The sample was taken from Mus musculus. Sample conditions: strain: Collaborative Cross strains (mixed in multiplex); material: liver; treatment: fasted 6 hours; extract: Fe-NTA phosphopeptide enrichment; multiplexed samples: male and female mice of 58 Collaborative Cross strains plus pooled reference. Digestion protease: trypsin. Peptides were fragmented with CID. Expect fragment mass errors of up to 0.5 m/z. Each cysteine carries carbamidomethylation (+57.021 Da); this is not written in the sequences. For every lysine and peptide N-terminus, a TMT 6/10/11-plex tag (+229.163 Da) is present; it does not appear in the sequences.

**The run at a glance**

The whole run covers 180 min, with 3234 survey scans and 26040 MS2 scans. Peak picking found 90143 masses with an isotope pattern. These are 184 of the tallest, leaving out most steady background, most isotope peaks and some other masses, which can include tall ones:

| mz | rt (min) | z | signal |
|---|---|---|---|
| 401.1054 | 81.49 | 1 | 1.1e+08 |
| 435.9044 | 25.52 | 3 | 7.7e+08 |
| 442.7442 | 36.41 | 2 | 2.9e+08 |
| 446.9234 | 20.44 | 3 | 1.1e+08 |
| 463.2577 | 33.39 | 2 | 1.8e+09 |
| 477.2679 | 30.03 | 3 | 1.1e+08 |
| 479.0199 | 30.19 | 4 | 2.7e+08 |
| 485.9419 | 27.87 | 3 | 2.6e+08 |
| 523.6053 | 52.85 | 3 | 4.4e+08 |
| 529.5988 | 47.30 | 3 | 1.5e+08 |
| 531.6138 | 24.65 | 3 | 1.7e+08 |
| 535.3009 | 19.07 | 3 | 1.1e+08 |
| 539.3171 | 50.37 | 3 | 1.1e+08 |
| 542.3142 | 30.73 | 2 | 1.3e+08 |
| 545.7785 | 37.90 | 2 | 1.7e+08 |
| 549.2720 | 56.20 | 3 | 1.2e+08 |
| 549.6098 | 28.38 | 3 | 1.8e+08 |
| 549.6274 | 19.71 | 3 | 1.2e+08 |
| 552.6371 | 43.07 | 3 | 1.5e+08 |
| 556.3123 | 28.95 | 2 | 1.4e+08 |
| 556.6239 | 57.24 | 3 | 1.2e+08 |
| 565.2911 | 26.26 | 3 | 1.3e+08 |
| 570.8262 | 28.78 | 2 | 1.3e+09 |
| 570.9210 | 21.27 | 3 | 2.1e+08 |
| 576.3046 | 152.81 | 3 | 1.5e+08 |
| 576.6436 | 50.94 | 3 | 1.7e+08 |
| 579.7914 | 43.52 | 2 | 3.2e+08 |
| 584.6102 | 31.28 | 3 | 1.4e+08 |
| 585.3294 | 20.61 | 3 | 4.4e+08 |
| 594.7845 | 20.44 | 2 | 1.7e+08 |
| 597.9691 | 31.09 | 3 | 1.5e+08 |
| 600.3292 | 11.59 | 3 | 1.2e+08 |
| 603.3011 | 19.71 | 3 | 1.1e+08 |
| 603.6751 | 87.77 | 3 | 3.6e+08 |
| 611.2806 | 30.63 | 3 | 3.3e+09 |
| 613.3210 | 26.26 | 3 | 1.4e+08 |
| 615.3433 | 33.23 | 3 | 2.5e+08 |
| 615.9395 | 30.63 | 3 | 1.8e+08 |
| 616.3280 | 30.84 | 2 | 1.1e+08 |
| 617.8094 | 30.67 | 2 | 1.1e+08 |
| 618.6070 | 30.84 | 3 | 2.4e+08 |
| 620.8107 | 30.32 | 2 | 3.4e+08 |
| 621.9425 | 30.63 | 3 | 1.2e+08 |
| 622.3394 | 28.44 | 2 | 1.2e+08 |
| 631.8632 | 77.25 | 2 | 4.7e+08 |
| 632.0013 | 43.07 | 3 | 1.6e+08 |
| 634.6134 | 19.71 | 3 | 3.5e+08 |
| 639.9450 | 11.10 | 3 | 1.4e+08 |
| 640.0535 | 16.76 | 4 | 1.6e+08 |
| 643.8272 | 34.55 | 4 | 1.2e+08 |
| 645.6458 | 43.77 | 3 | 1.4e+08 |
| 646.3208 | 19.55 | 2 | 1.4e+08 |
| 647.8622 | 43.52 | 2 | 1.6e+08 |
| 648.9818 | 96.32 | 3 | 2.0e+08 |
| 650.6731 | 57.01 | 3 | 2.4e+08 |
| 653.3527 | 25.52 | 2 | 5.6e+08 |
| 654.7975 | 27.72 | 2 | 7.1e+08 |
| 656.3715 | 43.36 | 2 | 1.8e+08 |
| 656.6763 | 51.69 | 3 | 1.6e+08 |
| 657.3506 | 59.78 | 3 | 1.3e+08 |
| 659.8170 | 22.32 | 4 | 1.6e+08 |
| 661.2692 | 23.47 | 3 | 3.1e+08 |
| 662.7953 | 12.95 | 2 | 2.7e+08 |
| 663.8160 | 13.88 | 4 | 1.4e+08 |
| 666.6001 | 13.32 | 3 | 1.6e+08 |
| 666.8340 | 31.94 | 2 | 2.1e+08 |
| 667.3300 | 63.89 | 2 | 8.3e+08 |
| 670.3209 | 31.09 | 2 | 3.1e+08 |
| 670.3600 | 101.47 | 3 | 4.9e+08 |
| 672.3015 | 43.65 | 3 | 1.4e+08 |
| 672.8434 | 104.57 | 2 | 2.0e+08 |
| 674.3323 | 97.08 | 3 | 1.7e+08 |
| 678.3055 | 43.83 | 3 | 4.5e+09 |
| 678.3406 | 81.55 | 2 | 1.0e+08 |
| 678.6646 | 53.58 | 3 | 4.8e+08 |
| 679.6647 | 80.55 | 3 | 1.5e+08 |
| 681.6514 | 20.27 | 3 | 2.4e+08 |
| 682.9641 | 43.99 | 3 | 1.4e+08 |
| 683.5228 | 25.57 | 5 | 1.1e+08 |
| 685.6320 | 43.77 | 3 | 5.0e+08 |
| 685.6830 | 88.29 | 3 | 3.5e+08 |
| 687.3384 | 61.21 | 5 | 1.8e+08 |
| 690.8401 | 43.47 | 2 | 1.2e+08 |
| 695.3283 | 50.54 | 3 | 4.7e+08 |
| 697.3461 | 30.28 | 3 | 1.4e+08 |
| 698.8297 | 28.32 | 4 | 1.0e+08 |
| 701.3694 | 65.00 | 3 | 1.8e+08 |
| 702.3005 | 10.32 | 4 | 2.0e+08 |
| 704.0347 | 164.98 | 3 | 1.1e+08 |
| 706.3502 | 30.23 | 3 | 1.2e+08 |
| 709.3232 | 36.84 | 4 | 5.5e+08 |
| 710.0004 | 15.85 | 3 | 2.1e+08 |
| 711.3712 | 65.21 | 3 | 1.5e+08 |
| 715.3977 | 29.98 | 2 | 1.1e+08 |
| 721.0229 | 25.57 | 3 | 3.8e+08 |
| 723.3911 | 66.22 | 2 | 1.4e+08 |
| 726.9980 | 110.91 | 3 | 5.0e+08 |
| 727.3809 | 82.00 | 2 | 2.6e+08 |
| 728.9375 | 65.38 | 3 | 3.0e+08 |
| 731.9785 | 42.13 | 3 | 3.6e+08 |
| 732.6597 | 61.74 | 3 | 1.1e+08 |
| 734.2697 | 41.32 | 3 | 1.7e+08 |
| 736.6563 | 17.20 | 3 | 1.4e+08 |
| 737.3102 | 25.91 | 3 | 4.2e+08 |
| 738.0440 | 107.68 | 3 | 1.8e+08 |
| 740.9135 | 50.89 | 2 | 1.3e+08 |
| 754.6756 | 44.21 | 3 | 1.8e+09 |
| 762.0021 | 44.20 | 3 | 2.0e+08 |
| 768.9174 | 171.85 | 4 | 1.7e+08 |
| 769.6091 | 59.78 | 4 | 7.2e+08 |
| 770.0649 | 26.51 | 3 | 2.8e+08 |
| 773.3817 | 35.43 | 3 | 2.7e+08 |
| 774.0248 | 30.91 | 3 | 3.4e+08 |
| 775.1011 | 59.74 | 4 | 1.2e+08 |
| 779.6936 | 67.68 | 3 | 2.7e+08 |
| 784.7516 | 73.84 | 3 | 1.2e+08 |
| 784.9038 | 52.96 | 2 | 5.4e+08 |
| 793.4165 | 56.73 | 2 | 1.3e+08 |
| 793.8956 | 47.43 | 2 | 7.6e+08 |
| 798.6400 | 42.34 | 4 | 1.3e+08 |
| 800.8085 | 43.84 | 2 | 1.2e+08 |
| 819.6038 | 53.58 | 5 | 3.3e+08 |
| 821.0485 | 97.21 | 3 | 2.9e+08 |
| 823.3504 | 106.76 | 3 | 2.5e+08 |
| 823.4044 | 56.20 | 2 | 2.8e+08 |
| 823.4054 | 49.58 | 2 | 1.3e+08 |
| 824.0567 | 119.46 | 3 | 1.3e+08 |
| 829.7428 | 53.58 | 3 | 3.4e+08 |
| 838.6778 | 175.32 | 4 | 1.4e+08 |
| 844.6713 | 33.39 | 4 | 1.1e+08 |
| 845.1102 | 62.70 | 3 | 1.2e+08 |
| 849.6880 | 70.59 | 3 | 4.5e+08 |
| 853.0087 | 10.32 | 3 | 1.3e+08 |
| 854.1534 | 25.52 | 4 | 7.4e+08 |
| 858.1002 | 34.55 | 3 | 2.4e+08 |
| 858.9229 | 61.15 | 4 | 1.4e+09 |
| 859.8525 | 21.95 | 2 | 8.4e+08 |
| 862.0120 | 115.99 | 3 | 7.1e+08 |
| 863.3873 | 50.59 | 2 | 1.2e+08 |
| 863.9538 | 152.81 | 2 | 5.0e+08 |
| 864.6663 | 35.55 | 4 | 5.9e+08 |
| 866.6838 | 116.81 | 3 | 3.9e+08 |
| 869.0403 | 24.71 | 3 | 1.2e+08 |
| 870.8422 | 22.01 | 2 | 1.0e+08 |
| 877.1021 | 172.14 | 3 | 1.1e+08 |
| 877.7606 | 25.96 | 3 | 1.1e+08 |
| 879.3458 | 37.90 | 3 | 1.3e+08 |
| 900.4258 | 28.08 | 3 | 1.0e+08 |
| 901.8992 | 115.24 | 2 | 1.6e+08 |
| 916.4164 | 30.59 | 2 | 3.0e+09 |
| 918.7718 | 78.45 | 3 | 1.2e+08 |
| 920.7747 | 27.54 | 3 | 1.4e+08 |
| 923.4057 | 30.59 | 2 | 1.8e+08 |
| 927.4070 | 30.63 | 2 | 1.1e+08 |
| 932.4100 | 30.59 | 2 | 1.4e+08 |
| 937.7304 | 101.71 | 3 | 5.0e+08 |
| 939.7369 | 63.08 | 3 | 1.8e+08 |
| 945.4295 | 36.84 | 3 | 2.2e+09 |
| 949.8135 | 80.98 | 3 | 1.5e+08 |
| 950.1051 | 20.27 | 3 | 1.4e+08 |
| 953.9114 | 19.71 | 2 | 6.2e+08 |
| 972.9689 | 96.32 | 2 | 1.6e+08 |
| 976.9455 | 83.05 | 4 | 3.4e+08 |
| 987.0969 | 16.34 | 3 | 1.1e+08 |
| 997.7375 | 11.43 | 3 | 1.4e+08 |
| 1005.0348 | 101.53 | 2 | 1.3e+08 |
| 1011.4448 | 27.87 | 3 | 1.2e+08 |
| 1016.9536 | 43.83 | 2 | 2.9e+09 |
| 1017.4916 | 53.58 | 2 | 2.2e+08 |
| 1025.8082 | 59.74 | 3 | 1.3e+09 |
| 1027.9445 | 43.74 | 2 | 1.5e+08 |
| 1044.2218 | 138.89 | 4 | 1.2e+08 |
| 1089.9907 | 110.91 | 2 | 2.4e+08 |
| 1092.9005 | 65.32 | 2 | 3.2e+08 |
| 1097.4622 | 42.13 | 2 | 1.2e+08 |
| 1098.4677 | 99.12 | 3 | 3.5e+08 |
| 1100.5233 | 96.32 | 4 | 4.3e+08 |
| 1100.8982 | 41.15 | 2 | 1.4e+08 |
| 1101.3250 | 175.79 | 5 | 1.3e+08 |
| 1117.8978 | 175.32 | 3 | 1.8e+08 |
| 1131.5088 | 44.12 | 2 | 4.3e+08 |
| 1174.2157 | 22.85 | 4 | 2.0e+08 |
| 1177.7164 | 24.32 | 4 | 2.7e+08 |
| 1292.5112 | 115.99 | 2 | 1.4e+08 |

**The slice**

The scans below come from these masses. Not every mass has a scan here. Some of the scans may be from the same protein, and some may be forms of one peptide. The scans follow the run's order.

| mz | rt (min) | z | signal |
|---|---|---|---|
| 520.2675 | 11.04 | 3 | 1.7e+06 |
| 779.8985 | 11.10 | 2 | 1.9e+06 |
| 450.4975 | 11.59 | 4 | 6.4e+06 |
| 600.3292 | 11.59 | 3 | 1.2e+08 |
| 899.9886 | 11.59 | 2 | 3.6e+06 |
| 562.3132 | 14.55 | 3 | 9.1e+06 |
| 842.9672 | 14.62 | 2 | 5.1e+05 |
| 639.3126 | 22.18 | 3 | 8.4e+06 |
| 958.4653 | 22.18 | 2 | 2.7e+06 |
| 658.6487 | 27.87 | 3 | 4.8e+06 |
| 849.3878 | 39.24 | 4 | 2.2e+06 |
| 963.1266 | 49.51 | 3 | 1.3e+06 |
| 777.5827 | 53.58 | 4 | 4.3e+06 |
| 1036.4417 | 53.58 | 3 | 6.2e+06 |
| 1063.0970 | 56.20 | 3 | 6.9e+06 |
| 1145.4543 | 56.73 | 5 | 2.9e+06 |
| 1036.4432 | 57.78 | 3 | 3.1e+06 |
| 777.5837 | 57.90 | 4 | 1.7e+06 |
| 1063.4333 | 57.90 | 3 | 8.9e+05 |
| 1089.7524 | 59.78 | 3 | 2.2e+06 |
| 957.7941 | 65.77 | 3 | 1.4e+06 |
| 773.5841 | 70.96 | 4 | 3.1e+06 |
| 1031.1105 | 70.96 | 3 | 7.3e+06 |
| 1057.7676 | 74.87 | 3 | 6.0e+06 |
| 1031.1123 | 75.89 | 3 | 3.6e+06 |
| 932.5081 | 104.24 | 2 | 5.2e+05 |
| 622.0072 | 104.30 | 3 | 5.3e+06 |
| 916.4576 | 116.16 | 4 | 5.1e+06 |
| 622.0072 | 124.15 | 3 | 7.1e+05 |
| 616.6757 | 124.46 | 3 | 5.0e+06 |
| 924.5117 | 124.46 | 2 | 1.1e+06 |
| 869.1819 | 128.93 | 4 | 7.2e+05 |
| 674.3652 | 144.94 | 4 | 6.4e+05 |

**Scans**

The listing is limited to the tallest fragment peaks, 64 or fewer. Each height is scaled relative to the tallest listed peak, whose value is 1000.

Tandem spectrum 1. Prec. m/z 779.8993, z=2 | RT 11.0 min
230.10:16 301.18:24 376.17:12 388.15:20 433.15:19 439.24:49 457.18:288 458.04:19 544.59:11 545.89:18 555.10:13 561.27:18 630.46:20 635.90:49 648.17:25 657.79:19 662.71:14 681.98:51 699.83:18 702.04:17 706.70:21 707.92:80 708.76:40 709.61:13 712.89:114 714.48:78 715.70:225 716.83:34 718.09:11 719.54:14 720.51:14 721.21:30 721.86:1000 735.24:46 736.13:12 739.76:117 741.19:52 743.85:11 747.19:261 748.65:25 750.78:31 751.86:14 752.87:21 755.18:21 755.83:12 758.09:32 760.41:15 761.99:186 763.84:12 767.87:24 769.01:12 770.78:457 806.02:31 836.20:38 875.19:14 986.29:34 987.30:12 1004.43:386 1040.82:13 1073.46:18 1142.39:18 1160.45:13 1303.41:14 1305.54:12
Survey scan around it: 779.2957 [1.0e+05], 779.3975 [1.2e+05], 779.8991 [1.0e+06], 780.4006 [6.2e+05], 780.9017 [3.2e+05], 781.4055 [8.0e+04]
Explained peaks: 648.17: y4+, 735.24: y5+, 836.20: y6+, 1004.43: y8+, 301.18: b1+, 986.29: y8-H2O+, 1073.46: y9-H3PO4+, 1160.45: y10-H3PO4+, 457.18: b3-H3PO4+, 806.02: b6-H2O+, 770.78: prec-H2O++, 458.04: b3-H3PO4+ M+1, 736.13: y5+ M+1
Proposed peptides:
1) ASS[Phospho]PATSSQGK, strong

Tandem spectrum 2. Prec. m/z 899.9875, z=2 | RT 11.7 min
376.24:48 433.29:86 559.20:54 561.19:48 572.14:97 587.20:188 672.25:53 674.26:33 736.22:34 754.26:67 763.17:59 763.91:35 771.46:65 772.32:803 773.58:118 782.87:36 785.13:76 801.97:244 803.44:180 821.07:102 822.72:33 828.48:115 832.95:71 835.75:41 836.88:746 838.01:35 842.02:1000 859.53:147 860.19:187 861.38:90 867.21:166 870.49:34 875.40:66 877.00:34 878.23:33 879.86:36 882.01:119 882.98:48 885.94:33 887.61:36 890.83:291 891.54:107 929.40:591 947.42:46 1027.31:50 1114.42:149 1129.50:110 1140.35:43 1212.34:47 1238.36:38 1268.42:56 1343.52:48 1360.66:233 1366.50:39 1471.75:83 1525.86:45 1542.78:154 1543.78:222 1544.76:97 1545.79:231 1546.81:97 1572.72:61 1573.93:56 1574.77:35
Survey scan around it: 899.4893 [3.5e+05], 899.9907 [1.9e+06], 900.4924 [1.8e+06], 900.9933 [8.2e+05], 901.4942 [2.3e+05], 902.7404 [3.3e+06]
Explained peaks: 376.24: y1+, 433.29: y2+, 561.19: y3+, 772.32: y5+, 1212.34: y9+, 587.20: b1+, 674.26: b2+, 803.44: b3+, 860.19: b4+, 1238.36: b7+, 1366.50: b8+, 754.26: y5-H2O+, 1114.42: y9-H3PO4+, 929.40: b5-H3PO4+, 1140.35: b7-H3PO4+, 1268.42: b8-H3PO4+, 559.20: a1+, 890.83: prec-H2O++, 861.38: b4+ M+1
Proposed peptides:
1) KSEGS[Phospho]PNQGK, very strong

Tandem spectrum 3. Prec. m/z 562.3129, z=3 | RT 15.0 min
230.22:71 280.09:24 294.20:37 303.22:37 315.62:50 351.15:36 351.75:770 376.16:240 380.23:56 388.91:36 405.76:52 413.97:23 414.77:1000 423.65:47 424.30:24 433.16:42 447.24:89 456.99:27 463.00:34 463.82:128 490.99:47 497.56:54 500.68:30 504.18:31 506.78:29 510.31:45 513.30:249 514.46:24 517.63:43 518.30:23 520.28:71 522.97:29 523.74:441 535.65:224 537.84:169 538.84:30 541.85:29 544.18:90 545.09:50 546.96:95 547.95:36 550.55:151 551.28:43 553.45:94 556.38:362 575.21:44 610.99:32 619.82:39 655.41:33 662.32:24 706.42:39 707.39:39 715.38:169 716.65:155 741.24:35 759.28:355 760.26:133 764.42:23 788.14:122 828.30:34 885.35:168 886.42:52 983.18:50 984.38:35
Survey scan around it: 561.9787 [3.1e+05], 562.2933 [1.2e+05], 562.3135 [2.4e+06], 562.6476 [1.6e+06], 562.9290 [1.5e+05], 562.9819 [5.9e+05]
Explained peaks: 376.16: y1+, 447.24: y2+, 575.21: y3+, 662.32: y4+, 351.75: b2++, 619.82: b7++, 655.41: b8++, 885.35: y7-H3PO4+, 500.68: y8-H3PO4++, 506.78: b6-H3PO4++, 546.96: b6-H2O++, 414.77: b4-H3PO4++ or y6-H3PO4++, 463.82: y6++ or b4++, 759.28: y5+ or b3+, 556.38: prec-H2O+++, 886.42: y7-H3PO4+ M+1
Proposed peptides:
1) KDGS[Phospho]PSQAK, strong

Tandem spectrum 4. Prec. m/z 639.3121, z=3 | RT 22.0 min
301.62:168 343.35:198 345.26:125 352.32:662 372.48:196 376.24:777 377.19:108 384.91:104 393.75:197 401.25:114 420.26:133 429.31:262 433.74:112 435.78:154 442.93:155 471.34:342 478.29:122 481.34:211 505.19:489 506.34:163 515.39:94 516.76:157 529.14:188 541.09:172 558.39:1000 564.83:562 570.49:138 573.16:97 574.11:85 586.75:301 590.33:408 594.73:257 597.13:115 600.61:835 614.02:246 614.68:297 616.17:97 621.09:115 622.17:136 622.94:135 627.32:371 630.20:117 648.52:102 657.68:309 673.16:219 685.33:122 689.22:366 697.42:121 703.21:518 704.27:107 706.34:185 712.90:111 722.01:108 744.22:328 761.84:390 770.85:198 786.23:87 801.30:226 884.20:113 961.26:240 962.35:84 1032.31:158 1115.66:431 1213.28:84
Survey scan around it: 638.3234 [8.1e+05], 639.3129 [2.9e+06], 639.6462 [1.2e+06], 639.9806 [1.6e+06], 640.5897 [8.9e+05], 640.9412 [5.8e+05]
Explained peaks: 376.24: y1+, 703.21: y4+, 352.32: y4++, 884.20: y5+, 478.29: y6++, 586.75: y8++, 622.17: y9++, 657.68: y10++, 673.16: b5+, 744.22: b6+, 801.30: b7+, 401.25: b7++, 961.26: b8+, 481.34: b8++, 1032.31: b9+, 516.76: b9++, 1213.28: b10+, 770.85: b13++, 685.33: y4-H2O+, 786.23: y5-H3PO4+, 429.31: y6-H3PO4++, 573.16: y9-H3PO4++, 722.01: b13-H3PO4++, 761.84: b13-H2O++, 505.19: y2+ or b3+, 558.39: y7++ or b10-H3PO4++, 697.42: b12-H2O++ or y11-H2O++, 706.34: y11++ or b12++, 377.19: y1+ M+1, 704.27: y4+ M+1, 962.35: b8+ M+1
Proposed peptides:
1) SSTPAAGCAT[Phospho]PTEK, very strong

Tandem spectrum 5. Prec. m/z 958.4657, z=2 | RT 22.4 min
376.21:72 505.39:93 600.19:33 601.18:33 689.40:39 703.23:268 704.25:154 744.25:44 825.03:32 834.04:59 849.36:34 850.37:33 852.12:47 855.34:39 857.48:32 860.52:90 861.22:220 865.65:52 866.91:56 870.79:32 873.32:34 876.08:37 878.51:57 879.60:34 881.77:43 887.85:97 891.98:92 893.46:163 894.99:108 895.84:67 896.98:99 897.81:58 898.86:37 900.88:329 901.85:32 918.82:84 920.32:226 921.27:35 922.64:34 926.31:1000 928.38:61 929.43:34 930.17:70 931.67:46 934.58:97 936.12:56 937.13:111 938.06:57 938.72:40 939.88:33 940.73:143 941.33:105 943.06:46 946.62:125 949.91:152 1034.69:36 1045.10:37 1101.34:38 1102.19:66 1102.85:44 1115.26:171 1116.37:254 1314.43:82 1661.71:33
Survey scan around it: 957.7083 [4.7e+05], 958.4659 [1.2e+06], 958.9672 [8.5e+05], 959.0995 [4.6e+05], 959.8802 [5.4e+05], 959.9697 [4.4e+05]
Explained peaks: 703.23: y4+, 1115.26: y7+, 1314.43: y10+, 744.25: b6+, 857.48: y6-H3PO4+, 505.39: y2+ or b3+, 704.25: y4+ M+1
Proposed peptides:
1) SSTPAAGCAT[Phospho]PTEK, moderate
2) SST[Phospho]PAAGCATPTEK, very weak
Positional isomers that this scan does not fully resolve.

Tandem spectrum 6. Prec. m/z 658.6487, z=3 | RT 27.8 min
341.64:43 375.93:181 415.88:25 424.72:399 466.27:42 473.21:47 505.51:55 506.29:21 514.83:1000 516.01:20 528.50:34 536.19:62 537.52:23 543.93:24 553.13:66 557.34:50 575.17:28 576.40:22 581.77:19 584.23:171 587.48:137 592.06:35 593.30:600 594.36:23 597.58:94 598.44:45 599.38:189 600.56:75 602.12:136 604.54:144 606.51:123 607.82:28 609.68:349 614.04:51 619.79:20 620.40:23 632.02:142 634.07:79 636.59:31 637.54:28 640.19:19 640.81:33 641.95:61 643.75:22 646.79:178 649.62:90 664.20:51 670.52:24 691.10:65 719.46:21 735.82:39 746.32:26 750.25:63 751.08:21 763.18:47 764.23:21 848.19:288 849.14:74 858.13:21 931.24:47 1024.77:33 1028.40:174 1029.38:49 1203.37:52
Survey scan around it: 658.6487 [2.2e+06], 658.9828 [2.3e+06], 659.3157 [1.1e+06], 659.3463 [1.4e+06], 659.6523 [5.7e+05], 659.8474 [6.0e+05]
Explained peaks: 375.93: y1+, 536.19: y2+, 664.20: y3+, 763.18: y4+, 931.24: y6+, 466.27: y6++, 1028.40: y7+, 514.83: y7++, 584.23: b3-H3PO4+, 848.19: b5-H3PO4+, 424.72: b5-H3PO4++, 473.21: b6-H3PO4++, 557.34: b8-H3PO4++, 606.51: b9-H3PO4++ or b8++, 646.79: y9++ or b9-H2O++, 764.23: y4+ M+1, 849.14: b5-H3PO4+ M+1, 1029.38: y7+ M+1
Proposed peptides:
1) ERS[Phospho]PS[Phospho]PPAVQCK, very strong

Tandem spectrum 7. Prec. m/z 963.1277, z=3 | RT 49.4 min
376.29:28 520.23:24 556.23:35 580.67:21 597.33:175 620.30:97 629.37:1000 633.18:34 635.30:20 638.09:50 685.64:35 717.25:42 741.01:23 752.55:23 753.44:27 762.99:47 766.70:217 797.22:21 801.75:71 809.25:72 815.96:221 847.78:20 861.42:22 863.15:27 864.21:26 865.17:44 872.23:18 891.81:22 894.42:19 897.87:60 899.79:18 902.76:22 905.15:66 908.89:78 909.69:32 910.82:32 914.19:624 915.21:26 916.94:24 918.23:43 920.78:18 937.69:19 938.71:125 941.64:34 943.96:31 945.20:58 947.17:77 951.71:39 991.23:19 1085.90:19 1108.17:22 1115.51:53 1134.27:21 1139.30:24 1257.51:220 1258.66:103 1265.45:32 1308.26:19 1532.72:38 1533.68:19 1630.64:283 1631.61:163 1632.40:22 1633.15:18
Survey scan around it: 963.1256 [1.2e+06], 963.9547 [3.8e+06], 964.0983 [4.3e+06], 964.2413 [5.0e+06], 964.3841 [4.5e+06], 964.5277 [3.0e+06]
Explained peaks: 376.29: y1+, 620.30: y3+, 1257.51: y9+, 629.37: y9++, 762.99: y12++, 1139.30: b9+, 1630.64: b14+, 815.96: b14++, 861.42: y15-H3PO4++, 1265.45: b11-H3PO4+, 633.18: b11-H3PO4++, 1532.72: b14-H3PO4+, 766.70: b13++ or b14-H3PO4++, 1258.66: y9+ M+1, 1533.68: b14-H3PO4+ M+1, 1631.61: b14+ M+1
Proposed peptides:
1) SHVEDGDVAGS[Phospho]PAVPPAEQDPM[Oxidation]K, very strong

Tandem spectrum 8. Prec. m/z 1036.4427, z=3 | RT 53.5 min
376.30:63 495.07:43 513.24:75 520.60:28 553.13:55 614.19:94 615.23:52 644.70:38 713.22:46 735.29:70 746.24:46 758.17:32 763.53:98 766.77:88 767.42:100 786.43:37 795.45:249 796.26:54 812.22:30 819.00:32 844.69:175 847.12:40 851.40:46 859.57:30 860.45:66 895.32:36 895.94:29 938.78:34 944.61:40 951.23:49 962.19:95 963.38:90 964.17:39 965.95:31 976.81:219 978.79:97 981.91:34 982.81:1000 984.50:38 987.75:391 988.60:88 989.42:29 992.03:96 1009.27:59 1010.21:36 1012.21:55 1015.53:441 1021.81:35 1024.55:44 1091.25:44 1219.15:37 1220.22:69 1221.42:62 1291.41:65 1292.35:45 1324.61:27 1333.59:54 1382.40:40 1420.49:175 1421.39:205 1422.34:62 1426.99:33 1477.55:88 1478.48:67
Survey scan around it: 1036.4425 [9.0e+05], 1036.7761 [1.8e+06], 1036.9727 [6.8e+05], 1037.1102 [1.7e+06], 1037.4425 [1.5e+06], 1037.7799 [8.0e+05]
Explained peaks: 376.30: y1+, 513.24: y2+, 614.19: y3+, 713.22: y4+, 860.45: y5+, 767.42: y10++, 844.69: y12++, 746.24: b5+, 962.19: b7+, 1091.25: b8+, 1291.41: b10+, 1420.49: b11+, 1477.55: b12+, 644.70: y9-H3PO4++, 766.77: y11-H3PO4++, 795.45: y12-H3PO4++, 895.32: y14-H3PO4++, 1024.55: y16-H3PO4++, 1292.35: b10+ M+1, 1478.48: b12+ M+1
Proposed peptides:
1) DGSEQTDEEAEGPFS[Phospho]DDEM[Oxidation]VTHK, very strong

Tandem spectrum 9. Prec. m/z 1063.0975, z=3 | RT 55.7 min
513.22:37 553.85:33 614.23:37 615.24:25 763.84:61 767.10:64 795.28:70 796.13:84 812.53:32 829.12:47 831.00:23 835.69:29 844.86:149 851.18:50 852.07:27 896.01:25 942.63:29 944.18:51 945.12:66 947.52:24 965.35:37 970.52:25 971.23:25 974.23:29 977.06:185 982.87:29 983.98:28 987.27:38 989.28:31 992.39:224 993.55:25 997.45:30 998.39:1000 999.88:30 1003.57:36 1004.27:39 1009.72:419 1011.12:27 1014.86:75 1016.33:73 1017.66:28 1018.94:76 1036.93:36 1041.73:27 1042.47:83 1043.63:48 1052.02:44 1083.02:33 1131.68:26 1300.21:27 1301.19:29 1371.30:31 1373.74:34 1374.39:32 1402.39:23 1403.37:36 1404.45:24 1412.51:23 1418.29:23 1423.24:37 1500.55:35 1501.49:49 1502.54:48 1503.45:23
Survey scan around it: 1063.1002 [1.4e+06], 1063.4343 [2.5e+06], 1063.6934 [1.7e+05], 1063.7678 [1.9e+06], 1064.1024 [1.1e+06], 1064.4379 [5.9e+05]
Explained peaks: 513.22: y2+, 844.86: y12++, 1500.55: b11+, 1042.47: b7+ or b16++
Proposed peptides:
1) DGS[Phospho]EQTDEEAEGPFS[Phospho]DDEM[Oxidation]VTHK, weak
2) DGSEQT[Phospho]DEEAEGPFS[Phospho]DDEM[Oxidation]VTHK, weak
Positional isomers that this scan does not fully resolve.

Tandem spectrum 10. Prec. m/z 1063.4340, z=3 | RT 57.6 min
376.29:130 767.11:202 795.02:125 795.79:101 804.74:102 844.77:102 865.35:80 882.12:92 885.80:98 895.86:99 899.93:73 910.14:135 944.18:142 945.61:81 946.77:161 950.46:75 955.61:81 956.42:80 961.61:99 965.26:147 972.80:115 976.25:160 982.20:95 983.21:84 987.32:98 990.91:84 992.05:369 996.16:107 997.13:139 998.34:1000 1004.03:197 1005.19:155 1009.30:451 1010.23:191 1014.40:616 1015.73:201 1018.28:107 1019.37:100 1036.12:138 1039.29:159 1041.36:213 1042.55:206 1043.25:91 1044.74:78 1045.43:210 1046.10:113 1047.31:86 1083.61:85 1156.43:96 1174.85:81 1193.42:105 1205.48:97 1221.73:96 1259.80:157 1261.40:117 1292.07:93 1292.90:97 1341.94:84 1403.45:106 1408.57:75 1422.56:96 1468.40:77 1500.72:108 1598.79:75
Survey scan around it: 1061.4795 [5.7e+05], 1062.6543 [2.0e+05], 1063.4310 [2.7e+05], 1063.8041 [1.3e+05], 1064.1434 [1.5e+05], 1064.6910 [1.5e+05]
Explained peaks: 376.29: y1+, 844.77: y12++, 1009.30: y15++, 1500.72: b11+, 899.93: y13-H2O++, 1014.40: a7+
Proposed peptides:
1) DGS[Phospho]EQTDEEAEGPFS[Phospho]DDEM[Oxidation]VTHK isolated at M+1, very weak
2) DGS[Phospho]EQTDEEAEGPFSDDEM[Oxidation]VT[Phospho]HK isolated at M+1, very weak
3) DGSEQT[Phospho]DEEAEGPFS[Phospho]DDEM[Oxidation]VTHK isolated at M+1, very weak
Positional isomers that this scan does not fully resolve.

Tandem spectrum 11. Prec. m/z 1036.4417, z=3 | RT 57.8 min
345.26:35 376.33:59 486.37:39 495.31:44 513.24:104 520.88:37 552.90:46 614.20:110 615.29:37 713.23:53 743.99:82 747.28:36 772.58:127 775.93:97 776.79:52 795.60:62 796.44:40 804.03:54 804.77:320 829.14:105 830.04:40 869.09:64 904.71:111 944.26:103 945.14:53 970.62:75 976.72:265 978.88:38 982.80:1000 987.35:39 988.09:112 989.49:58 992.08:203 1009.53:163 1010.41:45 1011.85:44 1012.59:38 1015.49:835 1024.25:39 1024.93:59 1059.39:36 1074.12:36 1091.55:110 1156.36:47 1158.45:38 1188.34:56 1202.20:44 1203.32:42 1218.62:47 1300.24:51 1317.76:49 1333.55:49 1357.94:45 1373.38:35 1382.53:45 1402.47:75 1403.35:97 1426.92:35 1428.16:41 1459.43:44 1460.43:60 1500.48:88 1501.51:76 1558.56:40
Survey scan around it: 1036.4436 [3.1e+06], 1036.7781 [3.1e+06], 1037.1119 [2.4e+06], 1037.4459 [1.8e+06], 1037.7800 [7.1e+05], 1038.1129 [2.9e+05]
Same precursor as scan 8, but 4 min later. A modification may sit on another residue here, which would move the fragments between the two sites. Recurring here: scan 8's y1+, y2+, y3+ and y4+.
Explained peaks: 376.33: y1+, 513.24: y2+, 614.20: y3+, 713.23: y4+, 989.49: y6+, 552.90: y7++, 775.93: y11++, 804.77: y12++, 869.09: y13++, 904.71: y14++, 345.26: b1+, 1300.24: b9+, 1500.48: b11+, 829.14: b6-H3PO4+, 944.26: b7-H3PO4+, 1402.47: b11-H3PO4+, 1459.43: b12-H3PO4+, 1317.76: b22-H3PO4++, 615.29: y3+ M+1, 830.04: b6-H3PO4+ M+1, 945.14: b7-H3PO4+ M+1, 1501.51: b11+ M+1
Proposed peptides:
1) DGS[Phospho]EQTDEEAEGPFSDDEM[Oxidation]VTHK, moderate
2) DGSEQT[Phospho]DEEAEGPFSDDEM[Oxidation]VTHK, very weak
Positional isomers that this scan does not fully resolve.

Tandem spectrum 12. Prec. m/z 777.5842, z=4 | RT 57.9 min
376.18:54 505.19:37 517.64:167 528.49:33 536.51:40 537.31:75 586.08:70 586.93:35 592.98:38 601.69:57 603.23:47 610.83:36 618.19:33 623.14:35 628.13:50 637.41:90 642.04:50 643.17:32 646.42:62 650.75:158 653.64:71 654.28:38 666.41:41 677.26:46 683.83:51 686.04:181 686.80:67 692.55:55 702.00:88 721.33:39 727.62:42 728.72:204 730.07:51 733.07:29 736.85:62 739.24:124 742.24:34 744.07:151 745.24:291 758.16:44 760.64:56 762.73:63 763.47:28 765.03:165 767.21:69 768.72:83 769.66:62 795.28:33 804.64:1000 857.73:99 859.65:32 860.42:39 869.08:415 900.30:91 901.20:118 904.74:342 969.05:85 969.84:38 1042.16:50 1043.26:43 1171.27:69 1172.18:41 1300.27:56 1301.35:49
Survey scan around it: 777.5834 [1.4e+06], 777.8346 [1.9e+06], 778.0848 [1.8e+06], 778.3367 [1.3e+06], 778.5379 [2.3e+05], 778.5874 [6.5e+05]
Explained peaks: 376.18: y1+, 517.64: y11+++, 804.64: y12++, 869.08: y13++, 904.74: y14++, 969.05: y15++, 618.19: b4+, 650.75: b9++, 901.20: b14++, 637.41: b10-H3PO4++, 702.00: b11-H3PO4++
Proposed peptides:
1) DGSEQT[Phospho]DEEAEGPFSDDEM[Oxidation]VTHK, weak
2) DGS[Phospho]EQTDEEAEGPFSDDEM[Oxidation]VTHK, weak
Positional isomers that this scan does not fully resolve.

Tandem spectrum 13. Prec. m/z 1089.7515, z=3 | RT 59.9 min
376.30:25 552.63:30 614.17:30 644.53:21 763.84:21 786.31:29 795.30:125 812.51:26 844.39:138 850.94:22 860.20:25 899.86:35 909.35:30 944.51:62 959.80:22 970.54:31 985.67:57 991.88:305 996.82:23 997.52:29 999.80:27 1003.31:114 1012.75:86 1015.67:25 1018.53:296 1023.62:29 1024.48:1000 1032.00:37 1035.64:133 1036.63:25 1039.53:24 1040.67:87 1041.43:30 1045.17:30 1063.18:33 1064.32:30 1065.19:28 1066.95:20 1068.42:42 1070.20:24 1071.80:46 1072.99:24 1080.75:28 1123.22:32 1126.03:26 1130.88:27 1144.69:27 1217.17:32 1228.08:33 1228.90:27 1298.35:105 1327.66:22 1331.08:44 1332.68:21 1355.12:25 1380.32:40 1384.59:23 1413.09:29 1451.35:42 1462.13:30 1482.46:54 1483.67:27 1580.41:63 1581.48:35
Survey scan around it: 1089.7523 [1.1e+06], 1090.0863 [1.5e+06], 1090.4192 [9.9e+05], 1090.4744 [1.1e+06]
Compared with scan 8, the neutral mass is about 159.93 Da heavier. The peaks in common include scan 8's y1+, y3+ and y12++. Moved by the same mass: that scan's b10+ to 1451.35, b11+ to 1580.41.
Explained peaks: 376.30: y1+, 614.17: y3+, 844.39: y12++, 944.51: y14++, 1462.13: y22++, 1380.32: b9+, 1451.35: b10+, 1580.41: b11+, 795.30: y12-H3PO4++, 959.80: y15-H3PO4++, 1384.59: y21-H3PO4++, 1413.09: y22-H3PO4++, 1482.46: b11-H3PO4+, 1581.48: b11+ M+1
Proposed peptides:
1) DGS[Phospho]EQT[Phospho]DEEAEGPFS[Phospho]DDEM[Oxidation]VTHK, strong

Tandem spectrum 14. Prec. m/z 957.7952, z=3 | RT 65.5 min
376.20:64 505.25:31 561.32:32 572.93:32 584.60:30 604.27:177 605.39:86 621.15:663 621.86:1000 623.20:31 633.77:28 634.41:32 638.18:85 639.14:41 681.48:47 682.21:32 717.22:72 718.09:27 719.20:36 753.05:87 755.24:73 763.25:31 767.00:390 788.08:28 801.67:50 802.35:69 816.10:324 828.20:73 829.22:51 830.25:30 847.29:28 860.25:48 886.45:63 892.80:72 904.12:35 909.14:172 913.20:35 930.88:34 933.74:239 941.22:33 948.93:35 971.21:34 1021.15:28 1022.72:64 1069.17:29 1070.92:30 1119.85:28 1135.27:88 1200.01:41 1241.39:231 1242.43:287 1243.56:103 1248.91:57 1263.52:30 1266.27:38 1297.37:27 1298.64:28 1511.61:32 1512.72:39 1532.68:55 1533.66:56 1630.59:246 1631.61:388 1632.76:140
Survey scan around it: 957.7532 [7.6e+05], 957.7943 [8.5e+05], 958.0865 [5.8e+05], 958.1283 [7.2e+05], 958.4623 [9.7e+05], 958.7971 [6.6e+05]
Against scan 7, this peptide measures about 16.00 Da lighter. Shared peaks include that scan's b14+, b14++ and y1+. Moved by the same mass, divided by the ion's charge: that scan's y3+ to 604.27, y9+ to 1241.39, y9++ to 621.15.
Explained peaks: 376.20: y1+, 604.27: y3+, 719.20: y4+, 847.29: y5+, 572.93: y8++, 1241.39: y9+, 621.15: y9++, 1630.59: b14+, 816.10: b14++, 717.22: b13-H3PO4++, 1532.68: b14-H3PO4+, 767.00: b14-H3PO4++, 605.39: y3+ M+1, 1533.66: b14-H3PO4+ M+1
Proposed peptides:
1) SHVEDGDVAGS[Phospho]PAVPPAEQDPMK, moderate
2) S[Phospho]HVEDGDVAGSPAVPPAEQDPMK, very weak
Positional isomers that this scan does not fully resolve.

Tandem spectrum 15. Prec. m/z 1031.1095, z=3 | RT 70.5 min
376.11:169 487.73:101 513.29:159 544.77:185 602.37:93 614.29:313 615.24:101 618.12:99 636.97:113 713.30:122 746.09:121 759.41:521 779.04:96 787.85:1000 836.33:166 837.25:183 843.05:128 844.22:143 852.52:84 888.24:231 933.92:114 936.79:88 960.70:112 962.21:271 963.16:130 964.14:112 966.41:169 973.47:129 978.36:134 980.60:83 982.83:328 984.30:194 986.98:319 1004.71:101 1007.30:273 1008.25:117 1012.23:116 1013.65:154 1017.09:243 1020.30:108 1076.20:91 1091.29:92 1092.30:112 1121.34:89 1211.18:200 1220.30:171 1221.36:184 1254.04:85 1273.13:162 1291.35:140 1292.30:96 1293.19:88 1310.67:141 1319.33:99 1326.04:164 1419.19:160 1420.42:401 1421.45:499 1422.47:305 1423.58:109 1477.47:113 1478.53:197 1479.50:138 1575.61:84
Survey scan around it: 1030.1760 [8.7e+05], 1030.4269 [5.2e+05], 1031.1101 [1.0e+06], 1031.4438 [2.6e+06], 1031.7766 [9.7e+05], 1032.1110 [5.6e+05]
Relative to scan 8, the neutral mass is about 16.00 Da lighter. Recurring here: that scan's b8+, b10+, b11+, b12+, y1+, y2+, y3+ and y4+. Moved by the same mass, divided by the ion's charge: scan 8's y5+ to 844.22, y10++ to 759.41, y12++ to 836.33.
Explained peaks: 376.11: y1+, 513.29: y2+, 614.29: y3+, 713.30: y4+, 844.22: y5+, 973.47: y6+, 544.77: y7++, 602.37: y8++, 759.41: y10++, 836.33: y12++, 618.12: b4+, 746.09: b5+, 962.21: b7+, 1091.29: b8+, 1220.30: b9+, 1291.35: b10+, 1420.42: b11+, 1477.47: b12+, 787.85: b13++, 615.24: y3+ M+1, 963.16: b7+ M+1, 1292.30: b10+ M+1
Proposed peptides:
1) DGSEQTDEEAEGPFS[Phospho]DDEMVTHK, very strong

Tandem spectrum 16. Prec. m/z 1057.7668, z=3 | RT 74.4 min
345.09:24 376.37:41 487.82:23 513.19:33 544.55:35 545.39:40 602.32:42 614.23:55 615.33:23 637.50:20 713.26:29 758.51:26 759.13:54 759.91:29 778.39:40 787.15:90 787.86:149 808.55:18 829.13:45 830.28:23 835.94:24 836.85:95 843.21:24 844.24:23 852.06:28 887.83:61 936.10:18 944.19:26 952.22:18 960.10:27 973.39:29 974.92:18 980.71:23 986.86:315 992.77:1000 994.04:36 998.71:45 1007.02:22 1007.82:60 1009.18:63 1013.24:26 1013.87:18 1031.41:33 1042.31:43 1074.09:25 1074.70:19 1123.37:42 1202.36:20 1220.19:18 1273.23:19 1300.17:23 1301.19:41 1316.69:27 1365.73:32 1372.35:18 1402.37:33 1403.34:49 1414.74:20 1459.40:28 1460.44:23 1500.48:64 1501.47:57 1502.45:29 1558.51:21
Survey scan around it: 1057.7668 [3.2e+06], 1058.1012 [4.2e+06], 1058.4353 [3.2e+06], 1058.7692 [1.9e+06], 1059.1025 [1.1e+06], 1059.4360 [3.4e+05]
Against scan 15, the neutral mass is about 79.97 Da heavier. The peaks in common include that scan's y1+, y2+, y3+, y4+ and y6+. Moved by the same mass: that scan's b11+ to 1500.48.
Explained peaks: 376.37: y1+, 513.19: y2+, 614.23: y3+, 713.26: y4+, 973.39: y6+, 836.85: y12++, 345.09: b1+, 1500.48: b11+, 787.15: y12-H3PO4++, 1074.09: y17-H3PO4++, 1202.36: b9-H3PO4+, 1402.37: b11-H3PO4+, 1459.40: b12-H3PO4+, 615.33: y3+ M+1, 1460.44: b12-H3PO4+ M+1, 1501.47: b11+ M+1
Proposed peptides:
1) DGS[Phospho]EQTDEEAEGPFS[Phospho]DDEMVTHK, moderate
2) DGSEQT[Phospho]DEEAEGPFS[Phospho]DDEMVTHK, very weak
Positional isomers that this scan does not fully resolve.

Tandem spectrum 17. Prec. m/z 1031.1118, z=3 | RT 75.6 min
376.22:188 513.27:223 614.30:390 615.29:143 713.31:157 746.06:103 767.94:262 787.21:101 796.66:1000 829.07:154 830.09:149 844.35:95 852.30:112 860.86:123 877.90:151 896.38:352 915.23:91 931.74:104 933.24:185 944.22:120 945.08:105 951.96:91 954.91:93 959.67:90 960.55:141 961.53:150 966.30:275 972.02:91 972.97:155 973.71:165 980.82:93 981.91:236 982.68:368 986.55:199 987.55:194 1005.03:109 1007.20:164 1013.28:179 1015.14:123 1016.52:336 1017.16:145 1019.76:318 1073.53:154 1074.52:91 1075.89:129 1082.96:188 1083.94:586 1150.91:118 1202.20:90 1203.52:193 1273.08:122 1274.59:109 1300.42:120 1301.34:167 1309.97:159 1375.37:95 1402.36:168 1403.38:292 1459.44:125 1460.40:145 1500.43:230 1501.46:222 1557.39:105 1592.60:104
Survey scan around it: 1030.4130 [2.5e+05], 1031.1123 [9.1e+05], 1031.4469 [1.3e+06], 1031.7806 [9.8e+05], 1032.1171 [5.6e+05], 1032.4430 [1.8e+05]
Same precursor as scan 15, but 5 min later. A modification may sit on another residue here, which would move the fragments between the two sites. The peaks in common include that scan's y1+, y2+, y3+, y4+ and y5+.
Explained peaks: 376.22: y1+, 513.27: y2+, 614.30: y3+, 713.31: y4+, 844.35: y5+, 1203.52: y8+, 767.94: y11++, 796.66: y12++, 860.86: y13++, 896.38: y14++, 1082.96: y17++, 1300.42: b9+, 1500.43: b11+, 1557.39: b12+, 1016.52: y16-H2O++, 1075.89: b18-H3PO4++, 1309.97: b22-H3PO4++, 615.29: y3+ M+1, 1501.46: b11+ M+1
Proposed peptides:
1) DGSEQT[Phospho]DEEAEGPFSDDEMVTHK, weak
2) DGS[Phospho]EQTDEEAEGPFSDDEMVTHK, weak
Positional isomers that this scan does not fully resolve.

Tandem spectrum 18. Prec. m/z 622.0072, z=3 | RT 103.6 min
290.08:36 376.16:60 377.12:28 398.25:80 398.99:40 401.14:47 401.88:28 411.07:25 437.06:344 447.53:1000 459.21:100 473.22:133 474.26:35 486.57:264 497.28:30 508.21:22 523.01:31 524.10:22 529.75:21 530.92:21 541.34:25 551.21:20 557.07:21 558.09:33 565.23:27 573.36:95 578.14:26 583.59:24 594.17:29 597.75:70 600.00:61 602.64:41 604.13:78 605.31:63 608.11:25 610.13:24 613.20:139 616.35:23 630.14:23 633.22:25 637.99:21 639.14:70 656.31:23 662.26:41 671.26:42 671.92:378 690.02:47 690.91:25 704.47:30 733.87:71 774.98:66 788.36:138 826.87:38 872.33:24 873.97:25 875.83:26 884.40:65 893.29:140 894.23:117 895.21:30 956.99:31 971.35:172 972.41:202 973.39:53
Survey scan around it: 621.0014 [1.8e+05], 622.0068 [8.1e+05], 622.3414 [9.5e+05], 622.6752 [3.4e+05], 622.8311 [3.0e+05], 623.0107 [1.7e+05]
Explained peaks: 376.16: y1+, 893.29: y6+, 447.53: y6++, 872.33: b6+, 437.06: b6++, 971.35: b7+, 486.57: b7++, 398.25: y6-H3PO4++
Proposed peptides:
1) EVPM[Oxidation]VAVPPVGS[Phospho]K, strong

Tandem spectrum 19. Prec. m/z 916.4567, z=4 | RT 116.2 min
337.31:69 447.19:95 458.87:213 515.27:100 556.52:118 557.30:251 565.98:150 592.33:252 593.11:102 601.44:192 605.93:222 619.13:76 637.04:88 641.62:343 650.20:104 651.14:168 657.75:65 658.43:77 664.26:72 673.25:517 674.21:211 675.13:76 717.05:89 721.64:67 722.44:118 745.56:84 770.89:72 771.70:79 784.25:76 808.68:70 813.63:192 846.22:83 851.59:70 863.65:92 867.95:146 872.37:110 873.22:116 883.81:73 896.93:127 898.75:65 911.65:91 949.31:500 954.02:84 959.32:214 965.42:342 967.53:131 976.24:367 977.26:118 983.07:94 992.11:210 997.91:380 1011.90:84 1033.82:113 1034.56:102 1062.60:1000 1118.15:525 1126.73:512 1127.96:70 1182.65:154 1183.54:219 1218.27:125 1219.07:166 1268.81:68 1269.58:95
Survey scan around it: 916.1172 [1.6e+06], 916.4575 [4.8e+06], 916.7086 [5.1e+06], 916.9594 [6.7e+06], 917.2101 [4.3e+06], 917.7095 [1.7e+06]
Explained peaks: 447.19: y2+, 673.25: y4+, 337.31: y4++, 813.63: y12++, 911.65: y14++, 976.24: y15++, 651.14: y15+++, 1033.82: y16++, 1182.65: y19++, 1218.27: y20++, 1268.81: y21++, 846.22: y21+++, 1011.90: y25+++, 650.20: b9++, 770.89: b11++, 997.91: b24+++, 664.26: b4-H3PO4+, 458.87: b6-H3PO4++, 515.27: b7-H3PO4++, 565.98: b8-H3PO4++, 601.44: b9-H3PO4++, 657.75: b10-H3PO4++, 872.37: b14-H3PO4++, 674.21: y4+ M+1
Proposed peptides:
1) S[Phospho]FSMHDLTAIQGDEPVGHRPYQTLPEAK, weak
2) SFS[Phospho]MHDLTAIQGDEPVGHRPYQTLPEAK, weak
Positional isomers that this scan does not fully resolve.

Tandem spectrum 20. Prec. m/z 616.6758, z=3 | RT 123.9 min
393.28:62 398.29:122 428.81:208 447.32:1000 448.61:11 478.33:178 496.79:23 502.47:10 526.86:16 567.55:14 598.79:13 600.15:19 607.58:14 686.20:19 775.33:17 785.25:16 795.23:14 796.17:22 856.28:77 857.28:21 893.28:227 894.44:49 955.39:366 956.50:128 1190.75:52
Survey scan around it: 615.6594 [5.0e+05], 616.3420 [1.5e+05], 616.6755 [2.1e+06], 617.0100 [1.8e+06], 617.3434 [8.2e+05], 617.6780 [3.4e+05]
Against scan 18, the neutral mass is about 15.99 Da lighter. Shared peaks include scan 18's y6+ and y6++. Moved by the same mass, divided by the ion's charge: that scan's b6+ to 856.28, b6++ to 428.81, b7+ to 955.39, b7++ to 478.33.
Explained peaks: 600.15: y3+, 796.17: y5+, 893.28: y6+, 447.32: y6++, 496.79: y7++, 686.20: b4+, 785.25: b5+, 393.28: b5++, 856.28: b6+, 428.81: b6++, 955.39: b7+, 478.33: b7++, 795.23: y6-H3PO4+, 398.29: y6-H3PO4++, 857.28: b6+ M+1, 956.50: b7+ M+1
Proposed peptides:
1) EVPMVAVPPVGS[Phospho]K, very strong

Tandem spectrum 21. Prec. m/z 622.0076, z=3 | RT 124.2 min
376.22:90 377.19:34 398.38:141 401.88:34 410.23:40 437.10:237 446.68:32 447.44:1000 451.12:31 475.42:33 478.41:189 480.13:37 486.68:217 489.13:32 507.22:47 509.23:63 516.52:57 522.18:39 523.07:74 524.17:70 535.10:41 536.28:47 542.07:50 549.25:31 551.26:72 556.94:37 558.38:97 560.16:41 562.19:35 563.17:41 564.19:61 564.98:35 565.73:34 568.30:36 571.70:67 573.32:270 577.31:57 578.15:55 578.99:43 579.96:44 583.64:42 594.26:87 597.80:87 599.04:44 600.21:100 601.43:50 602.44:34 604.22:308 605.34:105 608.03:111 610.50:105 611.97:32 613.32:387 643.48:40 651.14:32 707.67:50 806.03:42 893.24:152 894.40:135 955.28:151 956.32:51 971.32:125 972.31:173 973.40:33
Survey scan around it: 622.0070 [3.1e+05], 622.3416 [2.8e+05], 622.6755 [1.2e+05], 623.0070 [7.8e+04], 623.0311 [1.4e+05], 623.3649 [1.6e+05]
Same precursor as scan 18, but 21 min later. Shared peaks include that scan's b6++, b7+, b7++, y1+, y6+ and y6++.
Explained peaks: 376.22: y1+, 600.21: y3+, 893.24: y6+, 447.44: y6++, 437.10: b6++, 971.32: b7+, 486.68: b7++
Proposed peptides:
1) EVPM[Oxidation]VAVPPVGS[Phospho]K, strong

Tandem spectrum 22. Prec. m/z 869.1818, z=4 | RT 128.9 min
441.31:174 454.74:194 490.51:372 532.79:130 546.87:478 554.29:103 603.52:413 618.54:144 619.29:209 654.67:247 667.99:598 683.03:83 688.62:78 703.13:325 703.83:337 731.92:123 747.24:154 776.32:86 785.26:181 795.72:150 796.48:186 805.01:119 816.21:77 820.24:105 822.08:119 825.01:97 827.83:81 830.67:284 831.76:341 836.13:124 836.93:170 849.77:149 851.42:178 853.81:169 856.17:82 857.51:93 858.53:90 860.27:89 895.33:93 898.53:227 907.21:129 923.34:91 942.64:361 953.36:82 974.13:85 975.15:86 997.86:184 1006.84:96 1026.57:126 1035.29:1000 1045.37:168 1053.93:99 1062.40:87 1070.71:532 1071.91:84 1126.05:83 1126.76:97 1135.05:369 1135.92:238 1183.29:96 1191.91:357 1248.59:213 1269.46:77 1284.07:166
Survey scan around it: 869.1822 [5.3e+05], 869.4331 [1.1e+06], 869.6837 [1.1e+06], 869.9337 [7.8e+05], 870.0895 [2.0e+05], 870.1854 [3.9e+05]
Explained peaks: 1045.37: y9+, 1269.46: y11+, 785.26: y14++, 907.21: y16++, 942.64: y17++, 1006.84: y18++, 1035.29: y19++, 1070.71: y20++, 1135.05: y21++, 1191.91: y22++, 1248.59: y23++, 1284.07: y24++, 454.74: b5++, 490.51: b6++, 546.87: b7++, 603.52: b8++, 667.99: b9++, 703.83: b10++, 731.92: b11++, 831.76: b13++, 953.36: b15++, 441.31: b6-H3PO4++, 654.67: b10-H3PO4++, 683.03: b11-H3PO4++
Proposed peptides:
1) IRS[Phospho]IEALLEAGQAQDTQASHAEANQQQTR, very strong

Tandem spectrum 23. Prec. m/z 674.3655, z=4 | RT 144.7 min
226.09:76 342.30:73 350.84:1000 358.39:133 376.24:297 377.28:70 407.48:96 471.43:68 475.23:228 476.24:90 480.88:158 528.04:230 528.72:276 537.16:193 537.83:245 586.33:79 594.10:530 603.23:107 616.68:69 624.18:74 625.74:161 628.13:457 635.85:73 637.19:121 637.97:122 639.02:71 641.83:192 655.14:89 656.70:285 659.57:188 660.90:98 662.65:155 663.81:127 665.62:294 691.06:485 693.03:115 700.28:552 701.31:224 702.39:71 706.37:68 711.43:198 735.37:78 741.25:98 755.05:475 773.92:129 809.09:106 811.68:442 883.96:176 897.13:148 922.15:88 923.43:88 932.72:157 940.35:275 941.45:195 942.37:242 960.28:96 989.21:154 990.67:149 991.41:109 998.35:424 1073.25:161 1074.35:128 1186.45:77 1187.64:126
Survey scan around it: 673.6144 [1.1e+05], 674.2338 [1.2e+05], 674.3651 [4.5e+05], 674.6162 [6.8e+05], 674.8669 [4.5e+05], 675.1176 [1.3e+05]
Explained peaks: 376.24: y1+, 475.23: y2+, 603.23: y3+, 700.28: y4+, 350.84: y4++, 407.48: y5++, 628.13: y10++, 711.43: y11++, 755.05: y12++, 811.68: y13++, 471.43: b2+, 960.28: b7+, 1186.45: b9+, 637.19: b10++, 998.35: b17++, 706.37: y12-H3PO4++, 942.37: b7-H2O+, 377.28: y1+ M+1, 476.24: y2+ M+1, 701.31: y4+ M+1
Proposed peptides:
1) IQDTGDTILSS[Phospho]PSSVALPQVK, weak
2) IQDTGDTILSSPSS[Phospho]VALPQVK, very weak
3) IQDTGDTILSSPS[Phospho]SVALPQVK, very weak
Positional isomers that this scan does not fully resolve.

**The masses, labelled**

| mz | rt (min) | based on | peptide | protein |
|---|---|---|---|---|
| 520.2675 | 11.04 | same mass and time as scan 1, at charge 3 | ASS[Phospho]PATSSQGK | Rrbp1 |
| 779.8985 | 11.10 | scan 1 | ASS[Phospho]PATSSQGK | Rrbp1 |
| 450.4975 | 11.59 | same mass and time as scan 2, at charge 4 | KSEGS[Phospho]PNQGK | Rrbp1 |
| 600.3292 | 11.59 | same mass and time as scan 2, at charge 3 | KSEGS[Phospho]PNQGK | Rrbp1 |
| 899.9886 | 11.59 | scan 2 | KSEGS[Phospho]PNQGK | Rrbp1 |
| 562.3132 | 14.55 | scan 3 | KDGS[Phospho]PSQAK | Rrbp1 |
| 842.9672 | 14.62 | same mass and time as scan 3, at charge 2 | KDGS[Phospho]PSQAK | Rrbp1 |
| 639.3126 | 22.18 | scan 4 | SSTPAAGCAT[Phospho]PTEK | Nr3c1 |
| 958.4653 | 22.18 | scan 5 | SSTPAAGCAT[Phospho]PTEK (uncertain) | Nr3c1, if the peptide is right |
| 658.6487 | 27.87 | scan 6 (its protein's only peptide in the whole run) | ERS[Phospho]PS[Phospho]PPAVQCK | Gse1 (rests on one peptide) |
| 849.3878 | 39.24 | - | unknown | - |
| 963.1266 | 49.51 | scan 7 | SHVEDGDVAGS[Phospho]PAVPPAEQDPM[Oxidation]K | Rrbp1 |
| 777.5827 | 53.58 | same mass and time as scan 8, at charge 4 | DGSEQTDEEAEGPFS[Phospho]DDEM[Oxidation]VTHK | Reep3 |
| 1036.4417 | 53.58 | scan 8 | DGSEQTDEEAEGPFS[Phospho]DDEM[Oxidation]VTHK | Reep3 |
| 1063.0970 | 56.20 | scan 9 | DGS[Phospho]EQTDEEAEGPFS[Phospho]DDEM[Oxidation]VTHK (only a guess) | Reep3, if the peptide is right |
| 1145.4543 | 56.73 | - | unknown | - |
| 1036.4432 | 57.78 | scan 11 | DGS[Phospho]EQTDEEAEGPFSDDEM[Oxidation]VTHK (site uncertain) | Reep3 |
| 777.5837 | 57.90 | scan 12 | DGSEQT[Phospho]DEEAEGPFSDDEM[Oxidation]VTHK (site uncertain) | Reep3 |
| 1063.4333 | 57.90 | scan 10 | DGS[Phospho]EQTDEEAEGPFS[Phospho]DDEM[Oxidation]VTHK isolated at M+1 (only a guess) | Reep3, if the peptide is right |
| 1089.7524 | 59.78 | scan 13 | DGS[Phospho]EQT[Phospho]DEEAEGPFS[Phospho]DDEM[Oxidation]VTHK | Reep3 |
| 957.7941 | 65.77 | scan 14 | SHVEDGDVAGS[Phospho]PAVPPAEQDPMK (site uncertain) | Rrbp1 |
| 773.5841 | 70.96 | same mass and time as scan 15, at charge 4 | DGSEQTDEEAEGPFS[Phospho]DDEMVTHK | Reep3 |
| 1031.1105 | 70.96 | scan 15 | DGSEQTDEEAEGPFS[Phospho]DDEMVTHK | Reep3 |
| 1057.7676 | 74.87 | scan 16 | DGS[Phospho]EQTDEEAEGPFS[Phospho]DDEMVTHK (site uncertain) | Reep3 |
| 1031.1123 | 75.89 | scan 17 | DGSEQT[Phospho]DEEAEGPFSDDEMVTHK (site uncertain) | Reep3 |
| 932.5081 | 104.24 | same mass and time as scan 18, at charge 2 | EVPM[Oxidation]VAVPPVGS[Phospho]K | Rrbp1 |
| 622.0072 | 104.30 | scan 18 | EVPM[Oxidation]VAVPPVGS[Phospho]K | Rrbp1 |
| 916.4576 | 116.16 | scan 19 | S[Phospho]FSMHDLTAIQGDEPVGHRPYQTLPEAK (site uncertain) | Reep3 |
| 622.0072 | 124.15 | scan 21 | EVPM[Oxidation]VAVPPVGS[Phospho]K | Rrbp1 |
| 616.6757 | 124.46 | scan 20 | EVPMVAVPPVGS[Phospho]K | Rrbp1 |
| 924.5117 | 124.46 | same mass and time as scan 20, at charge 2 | EVPMVAVPPVGS[Phospho]K | Rrbp1 |
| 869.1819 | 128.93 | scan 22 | IRS[Phospho]IEALLEAGQAQDTQASHAEANQQQTR | Rrbp1 |
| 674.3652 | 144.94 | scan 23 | IQDTGDTILSS[Phospho]PSSVALPQVK (site uncertain) | Nr3c1 |

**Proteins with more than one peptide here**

- Scans 1, 2, 3, 7, 14, 18, 20, 21 and 22: 6 peptides of Ribosome-binding protein 1 (Rrbp1, Q99PL5). These scans cover residues 176-199, 762-771, 783-791, 1160-1188 and 1462-1484 of its 1605 residues.
- Scans 4 and 23: 2 peptides of Glucocorticoid receptor (Nr3c1, P06537). These scans cover residues 159-172 and 274-294 of its 792 residues. Scan 5 may belong here too.
- Scans 8, 11, 12, 13, 15, 16, 17 and 19: 2 peptides of Receptor expression-enhancing protein 3 (Reep3, Q99KK1). These scans cover residues 150-177 and 195-217 of its 254 residues. Scans 9 and 10 may belong here too.